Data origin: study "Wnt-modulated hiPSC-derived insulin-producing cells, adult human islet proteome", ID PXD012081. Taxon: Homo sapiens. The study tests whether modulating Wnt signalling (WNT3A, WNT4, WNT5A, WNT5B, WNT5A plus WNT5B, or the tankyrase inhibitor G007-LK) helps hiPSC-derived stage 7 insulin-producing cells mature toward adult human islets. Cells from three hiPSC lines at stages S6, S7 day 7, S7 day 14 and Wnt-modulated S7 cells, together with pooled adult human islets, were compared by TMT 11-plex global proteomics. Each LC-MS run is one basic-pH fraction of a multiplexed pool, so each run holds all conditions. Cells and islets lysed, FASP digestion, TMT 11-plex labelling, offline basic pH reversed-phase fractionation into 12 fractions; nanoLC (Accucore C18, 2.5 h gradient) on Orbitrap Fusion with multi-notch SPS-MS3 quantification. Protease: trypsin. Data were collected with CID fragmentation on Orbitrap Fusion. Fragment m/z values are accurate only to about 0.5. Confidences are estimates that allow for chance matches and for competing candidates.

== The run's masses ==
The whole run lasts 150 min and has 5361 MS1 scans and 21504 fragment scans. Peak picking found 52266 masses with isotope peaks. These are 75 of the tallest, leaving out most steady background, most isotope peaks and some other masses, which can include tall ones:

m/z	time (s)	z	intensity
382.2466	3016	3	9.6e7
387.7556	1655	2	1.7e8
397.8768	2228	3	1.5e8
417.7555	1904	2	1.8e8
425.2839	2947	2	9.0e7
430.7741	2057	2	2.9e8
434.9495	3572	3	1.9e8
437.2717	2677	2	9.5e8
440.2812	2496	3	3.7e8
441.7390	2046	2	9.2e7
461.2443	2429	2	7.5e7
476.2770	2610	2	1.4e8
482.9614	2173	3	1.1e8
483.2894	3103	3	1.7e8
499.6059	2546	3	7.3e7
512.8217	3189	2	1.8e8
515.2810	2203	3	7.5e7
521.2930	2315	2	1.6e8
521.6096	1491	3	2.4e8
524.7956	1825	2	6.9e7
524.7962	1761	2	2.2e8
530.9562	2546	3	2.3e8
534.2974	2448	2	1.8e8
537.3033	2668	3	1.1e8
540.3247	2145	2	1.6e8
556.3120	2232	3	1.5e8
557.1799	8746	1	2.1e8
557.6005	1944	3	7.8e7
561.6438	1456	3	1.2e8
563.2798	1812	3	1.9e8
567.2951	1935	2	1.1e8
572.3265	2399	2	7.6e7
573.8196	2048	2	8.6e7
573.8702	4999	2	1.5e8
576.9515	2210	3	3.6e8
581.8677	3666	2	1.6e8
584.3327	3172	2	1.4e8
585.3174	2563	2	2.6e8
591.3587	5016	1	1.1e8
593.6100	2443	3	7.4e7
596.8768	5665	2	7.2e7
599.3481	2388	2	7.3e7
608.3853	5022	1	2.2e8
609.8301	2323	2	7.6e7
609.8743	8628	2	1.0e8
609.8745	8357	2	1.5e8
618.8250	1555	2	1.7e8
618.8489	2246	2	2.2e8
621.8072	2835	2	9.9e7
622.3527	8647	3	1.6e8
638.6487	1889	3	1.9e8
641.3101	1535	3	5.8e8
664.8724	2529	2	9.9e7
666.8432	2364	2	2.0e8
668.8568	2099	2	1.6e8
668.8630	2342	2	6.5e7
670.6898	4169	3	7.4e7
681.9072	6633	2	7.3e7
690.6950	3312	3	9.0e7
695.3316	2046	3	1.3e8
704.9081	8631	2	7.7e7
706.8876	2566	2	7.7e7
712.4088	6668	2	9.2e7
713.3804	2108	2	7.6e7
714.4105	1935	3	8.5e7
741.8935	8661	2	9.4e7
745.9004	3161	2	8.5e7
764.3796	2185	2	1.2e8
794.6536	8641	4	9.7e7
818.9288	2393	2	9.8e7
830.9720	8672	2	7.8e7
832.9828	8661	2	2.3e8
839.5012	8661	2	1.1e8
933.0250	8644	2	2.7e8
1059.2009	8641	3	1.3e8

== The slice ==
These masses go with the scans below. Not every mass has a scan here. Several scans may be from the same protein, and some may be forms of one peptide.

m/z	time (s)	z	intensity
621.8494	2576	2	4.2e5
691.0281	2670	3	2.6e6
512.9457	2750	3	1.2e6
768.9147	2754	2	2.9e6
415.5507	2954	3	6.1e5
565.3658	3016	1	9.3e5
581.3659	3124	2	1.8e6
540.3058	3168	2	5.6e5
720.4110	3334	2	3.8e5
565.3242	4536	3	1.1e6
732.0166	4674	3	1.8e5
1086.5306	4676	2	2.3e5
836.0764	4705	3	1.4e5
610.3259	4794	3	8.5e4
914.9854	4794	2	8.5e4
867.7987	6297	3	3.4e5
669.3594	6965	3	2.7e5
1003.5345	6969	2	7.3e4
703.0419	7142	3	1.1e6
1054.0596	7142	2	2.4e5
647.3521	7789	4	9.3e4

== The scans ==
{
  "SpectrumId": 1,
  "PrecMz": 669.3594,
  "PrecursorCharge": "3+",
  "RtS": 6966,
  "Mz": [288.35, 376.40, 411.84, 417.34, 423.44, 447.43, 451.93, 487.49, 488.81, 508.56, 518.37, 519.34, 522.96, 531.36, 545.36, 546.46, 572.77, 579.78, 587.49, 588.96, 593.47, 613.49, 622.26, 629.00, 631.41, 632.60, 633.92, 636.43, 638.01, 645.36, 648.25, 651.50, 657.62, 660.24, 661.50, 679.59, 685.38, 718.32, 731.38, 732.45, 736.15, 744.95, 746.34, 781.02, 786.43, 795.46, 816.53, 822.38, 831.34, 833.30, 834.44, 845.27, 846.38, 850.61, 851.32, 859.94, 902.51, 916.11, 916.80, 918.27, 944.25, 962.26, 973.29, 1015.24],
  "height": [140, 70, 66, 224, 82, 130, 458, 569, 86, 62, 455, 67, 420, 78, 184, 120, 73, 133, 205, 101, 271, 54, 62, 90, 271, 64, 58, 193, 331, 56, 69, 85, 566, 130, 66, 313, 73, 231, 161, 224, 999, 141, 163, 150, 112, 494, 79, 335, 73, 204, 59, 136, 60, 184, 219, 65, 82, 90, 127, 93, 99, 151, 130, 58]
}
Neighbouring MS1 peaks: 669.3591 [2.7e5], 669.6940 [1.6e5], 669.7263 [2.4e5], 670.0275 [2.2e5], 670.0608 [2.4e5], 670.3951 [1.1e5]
Peak identities:
  288.35 y2
  417.34 y3
  631.41 y5
  732.45 y6
  833.30 y7
  731.38 y14^2
  746.34 b5
  902.51 b7
  451.93 b7^2
  487.49 b8^2
  522.96 b9^2
  587.49 b10^2
  638.01 b11^2
  744.95 b13^2
  795.46 b14^2
  859.94 b15^2
  916.80 b16^2
  613.49 y5-H2O
  816.53 y7-NH3
  629.00 b11-H2O^2
  679.59 b12-H2O^2
  736.15 b13-H2O^2
  786.43 b14-H2O^2
  518.37 y4 or a3
  632.60 y5 isotope
  834.44 y7 isotope
Proposed peptide: [TMT6plex]-TQSAEVGAAETTLTELR (0.99)

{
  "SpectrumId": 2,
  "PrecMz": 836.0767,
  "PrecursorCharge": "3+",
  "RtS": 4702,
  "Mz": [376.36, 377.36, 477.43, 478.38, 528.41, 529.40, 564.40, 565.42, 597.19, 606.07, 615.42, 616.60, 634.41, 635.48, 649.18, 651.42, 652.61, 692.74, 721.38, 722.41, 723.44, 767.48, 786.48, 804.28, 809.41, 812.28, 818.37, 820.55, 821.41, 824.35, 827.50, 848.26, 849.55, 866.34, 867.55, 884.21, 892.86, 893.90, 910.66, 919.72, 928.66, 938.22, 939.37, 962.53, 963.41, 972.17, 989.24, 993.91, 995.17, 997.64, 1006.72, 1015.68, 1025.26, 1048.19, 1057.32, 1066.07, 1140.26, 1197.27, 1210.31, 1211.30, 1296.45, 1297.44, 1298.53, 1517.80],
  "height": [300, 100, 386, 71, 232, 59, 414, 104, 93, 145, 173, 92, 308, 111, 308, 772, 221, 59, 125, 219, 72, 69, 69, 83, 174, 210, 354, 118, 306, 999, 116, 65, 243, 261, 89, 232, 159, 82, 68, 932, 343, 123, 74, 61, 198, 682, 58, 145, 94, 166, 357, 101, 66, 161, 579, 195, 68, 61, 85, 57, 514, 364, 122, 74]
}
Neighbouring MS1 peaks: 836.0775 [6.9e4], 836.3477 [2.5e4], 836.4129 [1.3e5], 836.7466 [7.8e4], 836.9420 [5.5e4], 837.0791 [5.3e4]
Peak identities:
  376.36 y1
  477.43 y2
  564.40 y3
  651.42 y4
  722.41 y5
  809.41 y6
  866.34 y7
  606.07 y10^2
  993.91 y18^2
  634.41 b4
  721.38 b5
  1296.45 b11
  649.18 b11^2
  692.74 b12^2
  892.86 b16^2
  928.66 b17^2
  972.17 b18^2
  1015.68 b19^2
  919.72 b17-H2O^2
  1006.72 b19-H2O^2
  849.55 b15^2 or y7-NH3
  478.38 y2 isotope
  565.42 y3 isotope
  635.48 b4 isotope
  652.61 y4 isotope
  723.44 y5 isotope
  1297.44 b11 isotope
Proposed peptide: [TMT6plex]-FSGISGC[Carbamidomethyl]SDGVSQEGSASSTK[TMT6plex] (0.99)

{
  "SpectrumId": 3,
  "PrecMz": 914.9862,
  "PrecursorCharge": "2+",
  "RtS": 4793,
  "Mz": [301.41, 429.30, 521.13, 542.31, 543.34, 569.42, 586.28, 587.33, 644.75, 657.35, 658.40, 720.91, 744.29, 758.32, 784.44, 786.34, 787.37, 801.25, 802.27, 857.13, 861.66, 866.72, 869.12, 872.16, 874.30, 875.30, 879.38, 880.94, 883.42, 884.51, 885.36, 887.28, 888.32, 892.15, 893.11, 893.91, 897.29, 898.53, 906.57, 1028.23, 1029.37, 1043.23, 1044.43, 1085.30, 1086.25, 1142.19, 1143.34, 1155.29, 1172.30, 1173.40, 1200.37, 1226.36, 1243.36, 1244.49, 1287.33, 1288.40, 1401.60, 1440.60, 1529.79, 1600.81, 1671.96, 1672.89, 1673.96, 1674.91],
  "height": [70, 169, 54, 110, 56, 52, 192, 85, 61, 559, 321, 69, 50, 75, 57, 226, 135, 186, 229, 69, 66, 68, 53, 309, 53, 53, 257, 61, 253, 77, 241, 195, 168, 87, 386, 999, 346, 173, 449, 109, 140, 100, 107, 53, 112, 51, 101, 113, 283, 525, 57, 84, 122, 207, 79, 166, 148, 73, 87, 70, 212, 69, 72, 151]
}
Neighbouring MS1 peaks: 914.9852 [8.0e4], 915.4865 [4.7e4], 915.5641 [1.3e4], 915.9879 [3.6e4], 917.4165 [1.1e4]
Peak identities:
  586.28 y5
  744.29 y7
  801.25 y8
  1172.30 y11
  429.30 b2
  542.31 b3
  657.35 b4
  786.34 b5
  1085.30 b8
  1243.36 b10
  569.42 y5-NH3
  784.44 y8-NH3
  897.29 b6-H2O
  758.32 a5
  887.28 a6
  587.33 y5 isotope
  787.37 b5 isotope
Proposed peptide: [TMT6plex]-AQLDEELGGTPVQSR (0.99)

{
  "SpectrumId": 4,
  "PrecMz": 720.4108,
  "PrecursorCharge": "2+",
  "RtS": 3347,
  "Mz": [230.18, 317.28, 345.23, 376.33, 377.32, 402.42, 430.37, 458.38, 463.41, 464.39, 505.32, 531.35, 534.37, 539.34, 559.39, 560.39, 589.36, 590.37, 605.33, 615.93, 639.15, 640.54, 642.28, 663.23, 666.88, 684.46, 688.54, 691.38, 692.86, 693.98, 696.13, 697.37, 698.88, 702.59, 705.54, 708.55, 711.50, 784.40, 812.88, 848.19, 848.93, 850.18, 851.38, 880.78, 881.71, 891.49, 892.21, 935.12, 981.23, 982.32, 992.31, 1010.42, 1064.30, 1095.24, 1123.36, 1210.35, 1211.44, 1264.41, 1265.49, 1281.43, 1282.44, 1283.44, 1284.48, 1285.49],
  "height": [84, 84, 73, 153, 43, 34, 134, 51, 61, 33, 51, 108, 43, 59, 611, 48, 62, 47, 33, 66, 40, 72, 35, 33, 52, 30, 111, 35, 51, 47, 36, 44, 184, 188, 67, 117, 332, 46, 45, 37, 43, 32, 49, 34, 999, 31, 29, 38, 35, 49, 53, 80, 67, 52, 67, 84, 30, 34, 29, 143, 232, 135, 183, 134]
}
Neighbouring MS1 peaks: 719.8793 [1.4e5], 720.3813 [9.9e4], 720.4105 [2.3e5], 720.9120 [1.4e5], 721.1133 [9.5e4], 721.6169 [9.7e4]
Peak identities:
  376.33 y1
  539.34 y2
  640.54 y3
  784.40 y5
  881.71 y6
  1010.42 y7
  317.28 b1
  430.37 b2
  559.39 b3
  402.42 a2
  531.35 a3
  711.50 parent-H2O^2
  377.32 y1 isotope
  560.39 b3 isotope
Proposed peptide: [TMT6plex]-SLEPGSTYK[TMT6plex] (0.99)

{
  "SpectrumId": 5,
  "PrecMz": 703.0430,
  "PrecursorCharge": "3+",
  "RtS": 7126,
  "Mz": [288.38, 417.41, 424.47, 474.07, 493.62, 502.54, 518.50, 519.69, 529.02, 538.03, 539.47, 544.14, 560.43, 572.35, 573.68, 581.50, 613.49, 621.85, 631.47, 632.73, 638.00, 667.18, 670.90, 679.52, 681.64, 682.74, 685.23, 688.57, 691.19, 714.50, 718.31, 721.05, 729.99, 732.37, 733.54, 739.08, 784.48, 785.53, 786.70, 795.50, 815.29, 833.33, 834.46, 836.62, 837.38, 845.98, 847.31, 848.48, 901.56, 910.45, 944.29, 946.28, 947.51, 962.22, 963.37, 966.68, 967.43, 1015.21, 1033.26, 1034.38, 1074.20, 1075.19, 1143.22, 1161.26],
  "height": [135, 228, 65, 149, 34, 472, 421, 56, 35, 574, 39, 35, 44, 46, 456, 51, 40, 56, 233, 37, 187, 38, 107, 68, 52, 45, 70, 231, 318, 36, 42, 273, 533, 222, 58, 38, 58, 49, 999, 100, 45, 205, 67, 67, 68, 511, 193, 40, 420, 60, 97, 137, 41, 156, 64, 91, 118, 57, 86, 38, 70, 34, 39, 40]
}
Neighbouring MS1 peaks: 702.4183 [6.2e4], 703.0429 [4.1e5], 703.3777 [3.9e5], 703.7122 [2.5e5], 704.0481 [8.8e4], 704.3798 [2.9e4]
Against scan 1, the neutral mass is about 101.05 Da heavier. Recurring here: scan 1's y2, y5, y6 and y7. Moved by the same mass, divided by the ion's charge: that scan's b5 to 847.31 (b6 here), b8^2 to 538.03 (b9^2 here), b9^2 to 573.68 (b10^2 here), b10^2 to 638.00 (b11^2 here), b11^2 to 688.57 (b12^2 here).
Peak identities:
  288.38 y2
  518.50 y4
  631.47 y5
  732.37 y6
  833.33 y7
  962.22 y8
  1033.26 y9
  581.50 y11^2
  560.43 b3
  718.31 b5
  847.31 b6
  946.28 b7
  538.03 b9^2
  573.68 b10^2
  638.00 b11^2
  688.57 b12^2
  795.50 b14^2
  845.98 b15^2
  910.45 b16^2
  967.43 b17^2
  729.99 b13-H2O^2
  786.70 b14-H2O^2
  901.56 b16-H2O^2
  417.41 y7^2 or y3
  519.69 y4 isotope
  733.54 y6 isotope
  834.46 y7 isotope
  848.48 b6 isotope
  963.37 y8 isotope
  1034.38 y9 isotope
Proposed peptide: [TMT6plex]-TTQSAEVGAAETTLTELR (0.99)

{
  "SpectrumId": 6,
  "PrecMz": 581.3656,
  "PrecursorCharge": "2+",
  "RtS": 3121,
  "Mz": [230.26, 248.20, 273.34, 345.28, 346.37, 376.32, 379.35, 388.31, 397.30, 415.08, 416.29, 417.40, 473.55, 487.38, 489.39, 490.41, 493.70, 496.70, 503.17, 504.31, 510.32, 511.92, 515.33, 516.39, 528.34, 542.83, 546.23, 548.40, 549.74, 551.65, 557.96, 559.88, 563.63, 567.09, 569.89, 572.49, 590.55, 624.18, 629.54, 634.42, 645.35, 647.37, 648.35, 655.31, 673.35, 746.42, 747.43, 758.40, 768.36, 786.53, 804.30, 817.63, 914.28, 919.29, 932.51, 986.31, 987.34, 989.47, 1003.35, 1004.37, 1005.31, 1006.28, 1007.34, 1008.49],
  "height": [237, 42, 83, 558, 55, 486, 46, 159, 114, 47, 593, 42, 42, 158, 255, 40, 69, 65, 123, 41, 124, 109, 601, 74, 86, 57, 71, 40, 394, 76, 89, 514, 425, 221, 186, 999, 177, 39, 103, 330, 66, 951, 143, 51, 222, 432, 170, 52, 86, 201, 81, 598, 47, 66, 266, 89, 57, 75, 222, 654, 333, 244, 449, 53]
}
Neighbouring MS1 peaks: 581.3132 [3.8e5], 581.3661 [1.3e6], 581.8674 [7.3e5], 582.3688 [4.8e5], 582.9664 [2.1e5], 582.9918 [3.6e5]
Peak identities:
  376.32 y1
  489.39 y2
  590.55 y3
  647.37 y4
  746.42 y5
  817.63 y6
  345.28 b1
  416.29 b2
  515.33 b3
  673.35 b5
  786.53 b6
  629.54 y4-H2O
  655.31 b5-H2O
  388.31 a2
  487.38 a3
  645.35 a5
  572.49 parent-H2O^2
  417.40 b2 isotope
  490.41 y2 isotope
  516.39 b3 isotope
  648.35 y4 isotope
  747.43 y5 isotope
Proposed peptide: [TMT6plex]-DAVGTLK[TMT6plex] (0.99)

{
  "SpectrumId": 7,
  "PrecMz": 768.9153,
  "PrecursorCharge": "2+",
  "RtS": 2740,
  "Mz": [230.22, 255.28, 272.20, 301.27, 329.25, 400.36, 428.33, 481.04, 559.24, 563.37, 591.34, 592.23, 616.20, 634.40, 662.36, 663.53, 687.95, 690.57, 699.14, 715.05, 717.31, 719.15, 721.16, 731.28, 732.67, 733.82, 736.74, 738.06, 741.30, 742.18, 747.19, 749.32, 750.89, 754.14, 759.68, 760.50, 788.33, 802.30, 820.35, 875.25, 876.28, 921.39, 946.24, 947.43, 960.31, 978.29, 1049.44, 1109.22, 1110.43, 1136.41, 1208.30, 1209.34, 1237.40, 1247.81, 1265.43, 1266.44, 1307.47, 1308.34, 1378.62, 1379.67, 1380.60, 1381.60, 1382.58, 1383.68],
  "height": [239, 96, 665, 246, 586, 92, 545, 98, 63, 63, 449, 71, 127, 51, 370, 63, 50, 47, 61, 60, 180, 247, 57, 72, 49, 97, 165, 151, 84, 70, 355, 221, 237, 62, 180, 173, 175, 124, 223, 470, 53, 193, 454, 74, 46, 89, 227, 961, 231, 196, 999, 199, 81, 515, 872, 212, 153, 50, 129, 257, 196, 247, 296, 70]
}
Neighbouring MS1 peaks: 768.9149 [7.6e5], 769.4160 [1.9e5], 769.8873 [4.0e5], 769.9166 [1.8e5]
Peak identities:
  272.20 y2
  559.24 y5
  616.20 y6
  717.31 y7
  788.33 y8
  875.25 y9
  946.24 y10
  1109.22 y11
  1208.30 y12
  329.25 b1
  428.33 b2
  591.34 b3
  662.36 b4
  749.32 b5
  820.35 b6
  921.39 b7
  978.29 b8
  1049.44 b9
  1136.41 b10
  1265.43 b11
  699.14 y7-H2O
  731.28 b5-H2O
  802.30 b6-H2O
  960.31 b8-H2O
  301.27 a1
  400.36 a2
  563.37 a3
  634.40 a4
  721.16 a5
  759.68 parent-H2O^2
  592.23 b3 isotope
  663.53 b4 isotope
  876.28 y9 isotope
  947.43 y10 isotope
  1209.34 y12 isotope
  1266.44 b11 isotope
Proposed peptide: [TMT6plex]-VVYASATGASEPR (0.99)

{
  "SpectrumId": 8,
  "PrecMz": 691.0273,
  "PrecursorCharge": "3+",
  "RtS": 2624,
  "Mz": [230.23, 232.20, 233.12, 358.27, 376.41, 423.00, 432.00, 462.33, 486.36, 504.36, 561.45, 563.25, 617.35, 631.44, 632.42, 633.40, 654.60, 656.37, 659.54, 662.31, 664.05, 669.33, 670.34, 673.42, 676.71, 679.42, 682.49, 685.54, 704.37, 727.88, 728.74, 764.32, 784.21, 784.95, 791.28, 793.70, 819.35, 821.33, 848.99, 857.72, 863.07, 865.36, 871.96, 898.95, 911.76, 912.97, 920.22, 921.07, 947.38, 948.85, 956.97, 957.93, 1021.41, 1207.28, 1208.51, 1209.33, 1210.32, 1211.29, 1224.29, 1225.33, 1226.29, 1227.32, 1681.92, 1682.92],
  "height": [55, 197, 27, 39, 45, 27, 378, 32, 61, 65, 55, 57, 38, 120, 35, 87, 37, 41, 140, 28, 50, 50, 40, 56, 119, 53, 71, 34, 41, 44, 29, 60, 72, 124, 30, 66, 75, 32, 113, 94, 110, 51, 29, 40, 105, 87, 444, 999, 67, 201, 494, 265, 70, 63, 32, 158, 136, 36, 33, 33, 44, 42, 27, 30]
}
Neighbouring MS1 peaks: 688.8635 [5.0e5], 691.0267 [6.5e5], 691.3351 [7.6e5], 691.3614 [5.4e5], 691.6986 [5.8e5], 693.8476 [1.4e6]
Peak identities:
  232.20 y2
  704.37 y4
  432.00 y6^2
  654.60 y10^2
  793.70 y12^2
  857.72 y13^2
  358.27 b1
  486.36 b2
  633.40 b3
  764.32 b4
  865.36 b5
  1209.33 b8
  863.07 b11^2
  920.22 b12^2
  948.85 b13^2
  911.76 b12-H2O^2
  1210.32 b8 isotope
Proposed peptide: [TMT6plex]-QQFMTTQDASK[TMT6plex]DGR (0.99)

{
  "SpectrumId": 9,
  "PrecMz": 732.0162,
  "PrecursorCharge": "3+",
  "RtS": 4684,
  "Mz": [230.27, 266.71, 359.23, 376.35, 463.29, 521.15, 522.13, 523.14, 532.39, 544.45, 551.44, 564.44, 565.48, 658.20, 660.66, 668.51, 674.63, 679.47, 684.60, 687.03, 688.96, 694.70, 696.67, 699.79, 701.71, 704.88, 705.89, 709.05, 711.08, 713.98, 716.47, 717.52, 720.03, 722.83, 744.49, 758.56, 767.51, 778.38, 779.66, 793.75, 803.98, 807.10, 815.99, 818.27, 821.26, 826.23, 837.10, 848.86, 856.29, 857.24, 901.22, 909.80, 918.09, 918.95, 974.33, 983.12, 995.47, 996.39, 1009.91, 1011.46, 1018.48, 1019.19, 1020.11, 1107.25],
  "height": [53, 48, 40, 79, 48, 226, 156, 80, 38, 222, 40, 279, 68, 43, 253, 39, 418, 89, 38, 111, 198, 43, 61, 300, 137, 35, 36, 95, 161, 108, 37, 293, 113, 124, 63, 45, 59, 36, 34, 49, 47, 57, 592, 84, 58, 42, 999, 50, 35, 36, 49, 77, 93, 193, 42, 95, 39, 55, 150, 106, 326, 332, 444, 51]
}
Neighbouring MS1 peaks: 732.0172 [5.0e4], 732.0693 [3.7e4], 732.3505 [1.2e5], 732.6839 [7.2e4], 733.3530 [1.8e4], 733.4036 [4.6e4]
Peak identities: -
Proposed peptide: not identified

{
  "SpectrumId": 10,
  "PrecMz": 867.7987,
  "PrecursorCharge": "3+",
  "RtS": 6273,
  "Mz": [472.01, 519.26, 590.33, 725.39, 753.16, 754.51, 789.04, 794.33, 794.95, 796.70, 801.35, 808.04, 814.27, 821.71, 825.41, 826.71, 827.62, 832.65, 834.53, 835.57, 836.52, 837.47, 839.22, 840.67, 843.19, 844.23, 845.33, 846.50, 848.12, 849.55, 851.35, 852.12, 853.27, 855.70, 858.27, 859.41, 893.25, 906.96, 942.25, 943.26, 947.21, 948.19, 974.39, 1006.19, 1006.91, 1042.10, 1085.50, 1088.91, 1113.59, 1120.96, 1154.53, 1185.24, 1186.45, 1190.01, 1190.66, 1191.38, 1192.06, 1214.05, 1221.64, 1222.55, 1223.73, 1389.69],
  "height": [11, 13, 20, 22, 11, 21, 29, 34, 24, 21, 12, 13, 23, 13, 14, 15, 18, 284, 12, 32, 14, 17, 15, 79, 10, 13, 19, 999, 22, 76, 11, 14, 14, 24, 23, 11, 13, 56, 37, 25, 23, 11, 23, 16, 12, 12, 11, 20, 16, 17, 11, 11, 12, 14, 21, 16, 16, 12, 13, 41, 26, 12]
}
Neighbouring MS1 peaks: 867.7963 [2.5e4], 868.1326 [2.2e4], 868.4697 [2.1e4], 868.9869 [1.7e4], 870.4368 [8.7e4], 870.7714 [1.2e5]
Peak identities:
  725.39 y11^2
  590.33 b4
  906.96 b14^2
Proposed peptide: [TMT6plex]-MASAPASYGSTTTK[TMT6plex]PM[Oxidation]GLLSR (0.90)

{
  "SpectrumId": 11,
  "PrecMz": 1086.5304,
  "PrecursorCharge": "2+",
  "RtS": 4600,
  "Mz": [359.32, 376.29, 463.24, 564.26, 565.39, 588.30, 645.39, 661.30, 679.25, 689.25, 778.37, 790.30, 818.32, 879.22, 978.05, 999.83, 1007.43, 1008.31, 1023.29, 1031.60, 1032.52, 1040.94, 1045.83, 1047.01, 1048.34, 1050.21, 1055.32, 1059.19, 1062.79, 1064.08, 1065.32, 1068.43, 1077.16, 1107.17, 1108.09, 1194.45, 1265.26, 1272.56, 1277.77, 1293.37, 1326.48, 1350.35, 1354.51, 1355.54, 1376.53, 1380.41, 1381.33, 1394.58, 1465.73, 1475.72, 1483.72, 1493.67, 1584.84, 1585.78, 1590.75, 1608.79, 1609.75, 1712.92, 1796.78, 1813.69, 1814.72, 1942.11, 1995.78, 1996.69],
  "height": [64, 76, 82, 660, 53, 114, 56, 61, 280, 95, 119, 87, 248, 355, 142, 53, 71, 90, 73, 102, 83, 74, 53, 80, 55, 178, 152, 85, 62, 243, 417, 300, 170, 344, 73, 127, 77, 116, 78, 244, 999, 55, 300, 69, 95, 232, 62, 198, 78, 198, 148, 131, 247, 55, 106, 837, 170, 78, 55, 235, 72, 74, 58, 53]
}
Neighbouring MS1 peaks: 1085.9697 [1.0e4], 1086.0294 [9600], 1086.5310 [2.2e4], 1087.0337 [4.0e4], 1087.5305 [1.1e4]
Peak identities:
  376.29 y1
  463.24 y2
  564.26 y3
  679.25 y4
  778.37 y5
  879.22 y6
  1065.32 y7
  1194.45 y8
  1354.51 y9
  1483.72 y10
  1584.84 y11
  1712.92 y12
  1813.69 y13
  588.30 b3
  689.25 b4
  818.32 b5
  978.05 b6
  1107.17 b7
  1293.37 b8
  1394.58 b9
  1493.67 b10
  1608.79 b11
  1048.34 y7-NH3
  1376.53 b9-H2O
  1475.72 b10-H2O
  1590.75 b11-H2O
  790.30 a5
  1077.16 parent-H2O^2
  565.39 y3 isotope
  1108.09 b7 isotope
  1355.54 y9 isotope
  1585.78 y11 isotope
  1609.75 b11 isotope
  1814.72 y13 isotope
Proposed peptide: [TMT6plex]-ETQTEC[Carbamidomethyl]EWTVDTSK[TMT6plex] (0.99)

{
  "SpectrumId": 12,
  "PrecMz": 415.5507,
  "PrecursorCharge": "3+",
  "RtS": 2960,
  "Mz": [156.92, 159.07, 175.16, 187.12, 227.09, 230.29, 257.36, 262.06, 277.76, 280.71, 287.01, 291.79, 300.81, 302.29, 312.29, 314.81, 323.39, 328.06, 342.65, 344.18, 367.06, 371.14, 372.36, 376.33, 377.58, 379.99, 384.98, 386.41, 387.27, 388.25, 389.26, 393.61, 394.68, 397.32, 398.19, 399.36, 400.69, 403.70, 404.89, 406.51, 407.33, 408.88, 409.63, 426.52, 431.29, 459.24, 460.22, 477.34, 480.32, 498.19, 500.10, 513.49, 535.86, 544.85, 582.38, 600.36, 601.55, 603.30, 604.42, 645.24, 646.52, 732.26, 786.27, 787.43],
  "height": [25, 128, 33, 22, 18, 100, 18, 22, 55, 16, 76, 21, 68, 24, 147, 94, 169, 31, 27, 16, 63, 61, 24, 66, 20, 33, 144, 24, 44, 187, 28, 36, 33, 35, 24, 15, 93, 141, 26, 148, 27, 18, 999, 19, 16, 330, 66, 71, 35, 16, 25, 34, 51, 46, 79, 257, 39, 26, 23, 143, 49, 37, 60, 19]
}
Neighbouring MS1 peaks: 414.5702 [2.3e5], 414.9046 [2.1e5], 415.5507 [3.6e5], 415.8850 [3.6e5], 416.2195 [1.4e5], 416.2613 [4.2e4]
Peak identities:
  175.16 y1
  312.29 y2
  459.24 y3
  230.29 y3^2
  645.24 y4
  323.39 y4^2
  732.26 y5
  287.01 b1
  600.36 b4
  786.27 b5
  535.86 b7^2
  384.98 b5-H2O^2
  388.25 a2
  406.51 y6-H2O^2 or y6-NH3^2
  409.63 parent-H2O^3
  159.07 W immonium
  460.22 y3 isotope
  601.55 b4 isotope
  787.43 b5 isotope
Proposed peptide: [TMT6plex]-GEPSWFHR (0.99)

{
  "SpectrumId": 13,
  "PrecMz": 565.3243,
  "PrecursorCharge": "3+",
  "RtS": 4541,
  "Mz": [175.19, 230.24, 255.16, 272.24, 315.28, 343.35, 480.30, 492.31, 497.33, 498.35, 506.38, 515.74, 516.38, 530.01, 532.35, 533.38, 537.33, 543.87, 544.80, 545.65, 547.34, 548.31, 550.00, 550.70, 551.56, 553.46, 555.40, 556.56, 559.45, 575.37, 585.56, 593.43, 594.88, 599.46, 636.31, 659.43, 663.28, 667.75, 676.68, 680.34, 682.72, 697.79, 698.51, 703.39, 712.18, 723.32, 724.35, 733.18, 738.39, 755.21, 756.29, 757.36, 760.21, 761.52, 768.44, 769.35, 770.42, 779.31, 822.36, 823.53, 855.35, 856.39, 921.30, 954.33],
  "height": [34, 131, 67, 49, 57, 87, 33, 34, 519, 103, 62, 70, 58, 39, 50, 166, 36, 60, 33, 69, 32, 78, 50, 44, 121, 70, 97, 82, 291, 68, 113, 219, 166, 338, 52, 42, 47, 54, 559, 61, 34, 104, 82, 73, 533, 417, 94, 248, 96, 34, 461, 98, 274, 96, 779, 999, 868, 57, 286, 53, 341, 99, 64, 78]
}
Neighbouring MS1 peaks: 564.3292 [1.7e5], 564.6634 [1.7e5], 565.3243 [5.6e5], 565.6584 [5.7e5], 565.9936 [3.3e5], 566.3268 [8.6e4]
Peak identities:
  175.19 y1
  272.24 y2
  497.33 y4
  551.56 y9^2
  594.88 y10^2
  676.68 y11^2
  343.35 b1
  506.38 b2
  593.43 b3
  756.29 b4
  855.35 b5
  599.46 b8^2
  712.18 b10^2
  760.21 b11^2
  255.16 y2-NH3
  480.30 y4-NH3
  636.31 y5-NH3
  822.36 y7-NH3
  575.37 b3-H2O
  738.39 b4-H2O
  315.28 a1
  559.45 parent-H2O^3
  498.35 y4 isotope
  757.36 b4 isotope
  823.53 y7-NH3 isotope
  856.39 b5 isotope
Proposed peptide: [TMT6plex]-IYSYVVSRPQPR (0.99)

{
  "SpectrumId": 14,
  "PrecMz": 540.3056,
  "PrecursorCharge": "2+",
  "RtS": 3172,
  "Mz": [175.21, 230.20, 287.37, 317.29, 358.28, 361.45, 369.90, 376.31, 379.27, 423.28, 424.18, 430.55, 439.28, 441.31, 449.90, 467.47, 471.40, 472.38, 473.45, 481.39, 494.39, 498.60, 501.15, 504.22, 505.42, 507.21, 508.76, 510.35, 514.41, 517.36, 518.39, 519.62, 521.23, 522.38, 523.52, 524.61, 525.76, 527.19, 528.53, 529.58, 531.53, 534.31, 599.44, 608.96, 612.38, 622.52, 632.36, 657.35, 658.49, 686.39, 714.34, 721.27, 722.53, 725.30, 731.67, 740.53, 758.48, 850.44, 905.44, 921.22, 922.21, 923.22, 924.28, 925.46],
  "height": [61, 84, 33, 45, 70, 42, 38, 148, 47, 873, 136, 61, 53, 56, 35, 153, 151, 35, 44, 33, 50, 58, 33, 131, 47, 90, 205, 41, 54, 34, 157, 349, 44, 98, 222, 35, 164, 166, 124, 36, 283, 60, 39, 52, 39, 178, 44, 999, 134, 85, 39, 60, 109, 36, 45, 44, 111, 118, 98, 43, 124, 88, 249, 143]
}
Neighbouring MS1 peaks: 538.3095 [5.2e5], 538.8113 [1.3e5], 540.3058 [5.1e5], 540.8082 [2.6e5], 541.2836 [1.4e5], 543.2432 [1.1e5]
Peak identities:
  175.21 y1
  423.28 y3
  722.53 y6
  287.37 b1
  358.28 b2
  471.40 b3
  657.35 b5
  758.48 b6
  905.44 b7
  521.23 y4-NH3
  740.53 b6-H2O
  514.41 a4
  531.53 parent-H2O^2
  424.18 y3 isotope
  472.38 b3 isotope
  658.49 b5 isotope
Proposed peptide: [TMT6plex]-GAIADTFR (0.98)

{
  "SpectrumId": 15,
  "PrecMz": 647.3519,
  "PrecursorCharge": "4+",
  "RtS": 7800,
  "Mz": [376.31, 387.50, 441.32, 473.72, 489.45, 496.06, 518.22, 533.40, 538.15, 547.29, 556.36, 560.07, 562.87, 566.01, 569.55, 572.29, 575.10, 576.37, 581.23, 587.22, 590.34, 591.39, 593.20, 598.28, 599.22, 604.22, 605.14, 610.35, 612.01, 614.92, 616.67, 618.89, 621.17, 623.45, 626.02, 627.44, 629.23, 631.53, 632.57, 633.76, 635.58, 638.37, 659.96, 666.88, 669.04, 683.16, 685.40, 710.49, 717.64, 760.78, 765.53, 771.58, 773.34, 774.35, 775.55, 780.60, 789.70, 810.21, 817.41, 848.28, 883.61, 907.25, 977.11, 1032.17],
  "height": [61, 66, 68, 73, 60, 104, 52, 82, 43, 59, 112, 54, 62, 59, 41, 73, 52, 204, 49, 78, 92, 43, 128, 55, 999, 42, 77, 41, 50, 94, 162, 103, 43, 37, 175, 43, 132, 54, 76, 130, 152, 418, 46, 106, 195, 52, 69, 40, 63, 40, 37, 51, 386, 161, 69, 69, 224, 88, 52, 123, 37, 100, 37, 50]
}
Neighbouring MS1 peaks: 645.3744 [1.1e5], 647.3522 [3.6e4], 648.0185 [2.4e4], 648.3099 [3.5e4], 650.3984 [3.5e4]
Peak identities:
  773.34 y7
  616.67 y9^2
  666.88 y10^2
  717.64 y11^2
  789.70 y13^2
  633.76 y16^3
  590.34 b4
  533.40 b9^2
  907.25 b14^2
  572.29 b4-H2O
  669.04 b12-H2O^2
  591.39 b4 isotope
  774.35 y7 isotope
Proposed peptide: [TMT6plex]-MASAPASYGSTTTK[TMT6plex]PMGLLSR as its M+1 isotope (0.99)

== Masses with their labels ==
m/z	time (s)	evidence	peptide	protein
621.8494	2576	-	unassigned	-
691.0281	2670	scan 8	[TMT6plex]-QQFMTTQDASK[TMT6plex]DGR	SCGN
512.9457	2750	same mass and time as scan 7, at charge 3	[TMT6plex]-VVYASATGASEPR	SBNO1 (or a close relative)
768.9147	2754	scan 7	[TMT6plex]-VVYASATGASEPR	SBNO1 (or a close relative)
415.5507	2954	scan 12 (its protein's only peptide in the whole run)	[TMT6plex]-GEPSWFHR	TAGLN3 (rests on one peptide)
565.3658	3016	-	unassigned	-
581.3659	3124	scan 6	[TMT6plex]-DAVGTLK[TMT6plex]	KDM3B
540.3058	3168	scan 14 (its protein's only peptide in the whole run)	[TMT6plex]-GAIADTFR	WNT8B (rests on one peptide)
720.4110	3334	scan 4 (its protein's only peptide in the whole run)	[TMT6plex]-SLEPGSTYK[TMT6plex]	CDON (rests on one peptide)
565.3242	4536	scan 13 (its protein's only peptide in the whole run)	[TMT6plex]-IYSYVVSRPQPR	FAF2 (rests on one peptide)
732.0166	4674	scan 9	unassigned	-
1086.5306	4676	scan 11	[TMT6plex]-ETQTEC[Carbamidomethyl]EWTVDTSK[TMT6plex]	DSP
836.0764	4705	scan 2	[TMT6plex]-FSGISGC[Carbamidomethyl]SDGVSQEGSASSTK[TMT6plex]	RICTOR
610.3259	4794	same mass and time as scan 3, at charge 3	[TMT6plex]-AQLDEELGGTPVQSR	GSN
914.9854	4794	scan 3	[TMT6plex]-AQLDEELGGTPVQSR	GSN
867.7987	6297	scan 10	[TMT6plex]-MASAPASYGSTTTK[TMT6plex]PM[Oxidation]GLLSR	SCFD1
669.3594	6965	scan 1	[TMT6plex]-TQSAEVGAAETTLTELR	KRT18 (or a close relative)
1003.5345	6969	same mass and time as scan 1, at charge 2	[TMT6plex]-TQSAEVGAAETTLTELR	KRT18 (or a close relative)
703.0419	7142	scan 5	[TMT6plex]-TTQSAEVGAAETTLTELR	KRT18 (or a close relative)
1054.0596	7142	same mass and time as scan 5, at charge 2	[TMT6plex]-TTQSAEVGAAETTLTELR	KRT18 (or a close relative)
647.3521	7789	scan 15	[TMT6plex]-MASAPASYGSTTTK[TMT6plex]PMGLLSR as its M+1 isotope	SCFD1

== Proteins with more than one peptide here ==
- Scans 1 and 5: 2 peptides of Keratin, type I cytoskeletal 18 (KRT18, P05783). These scans cover residues 283-300 of its 430 residues.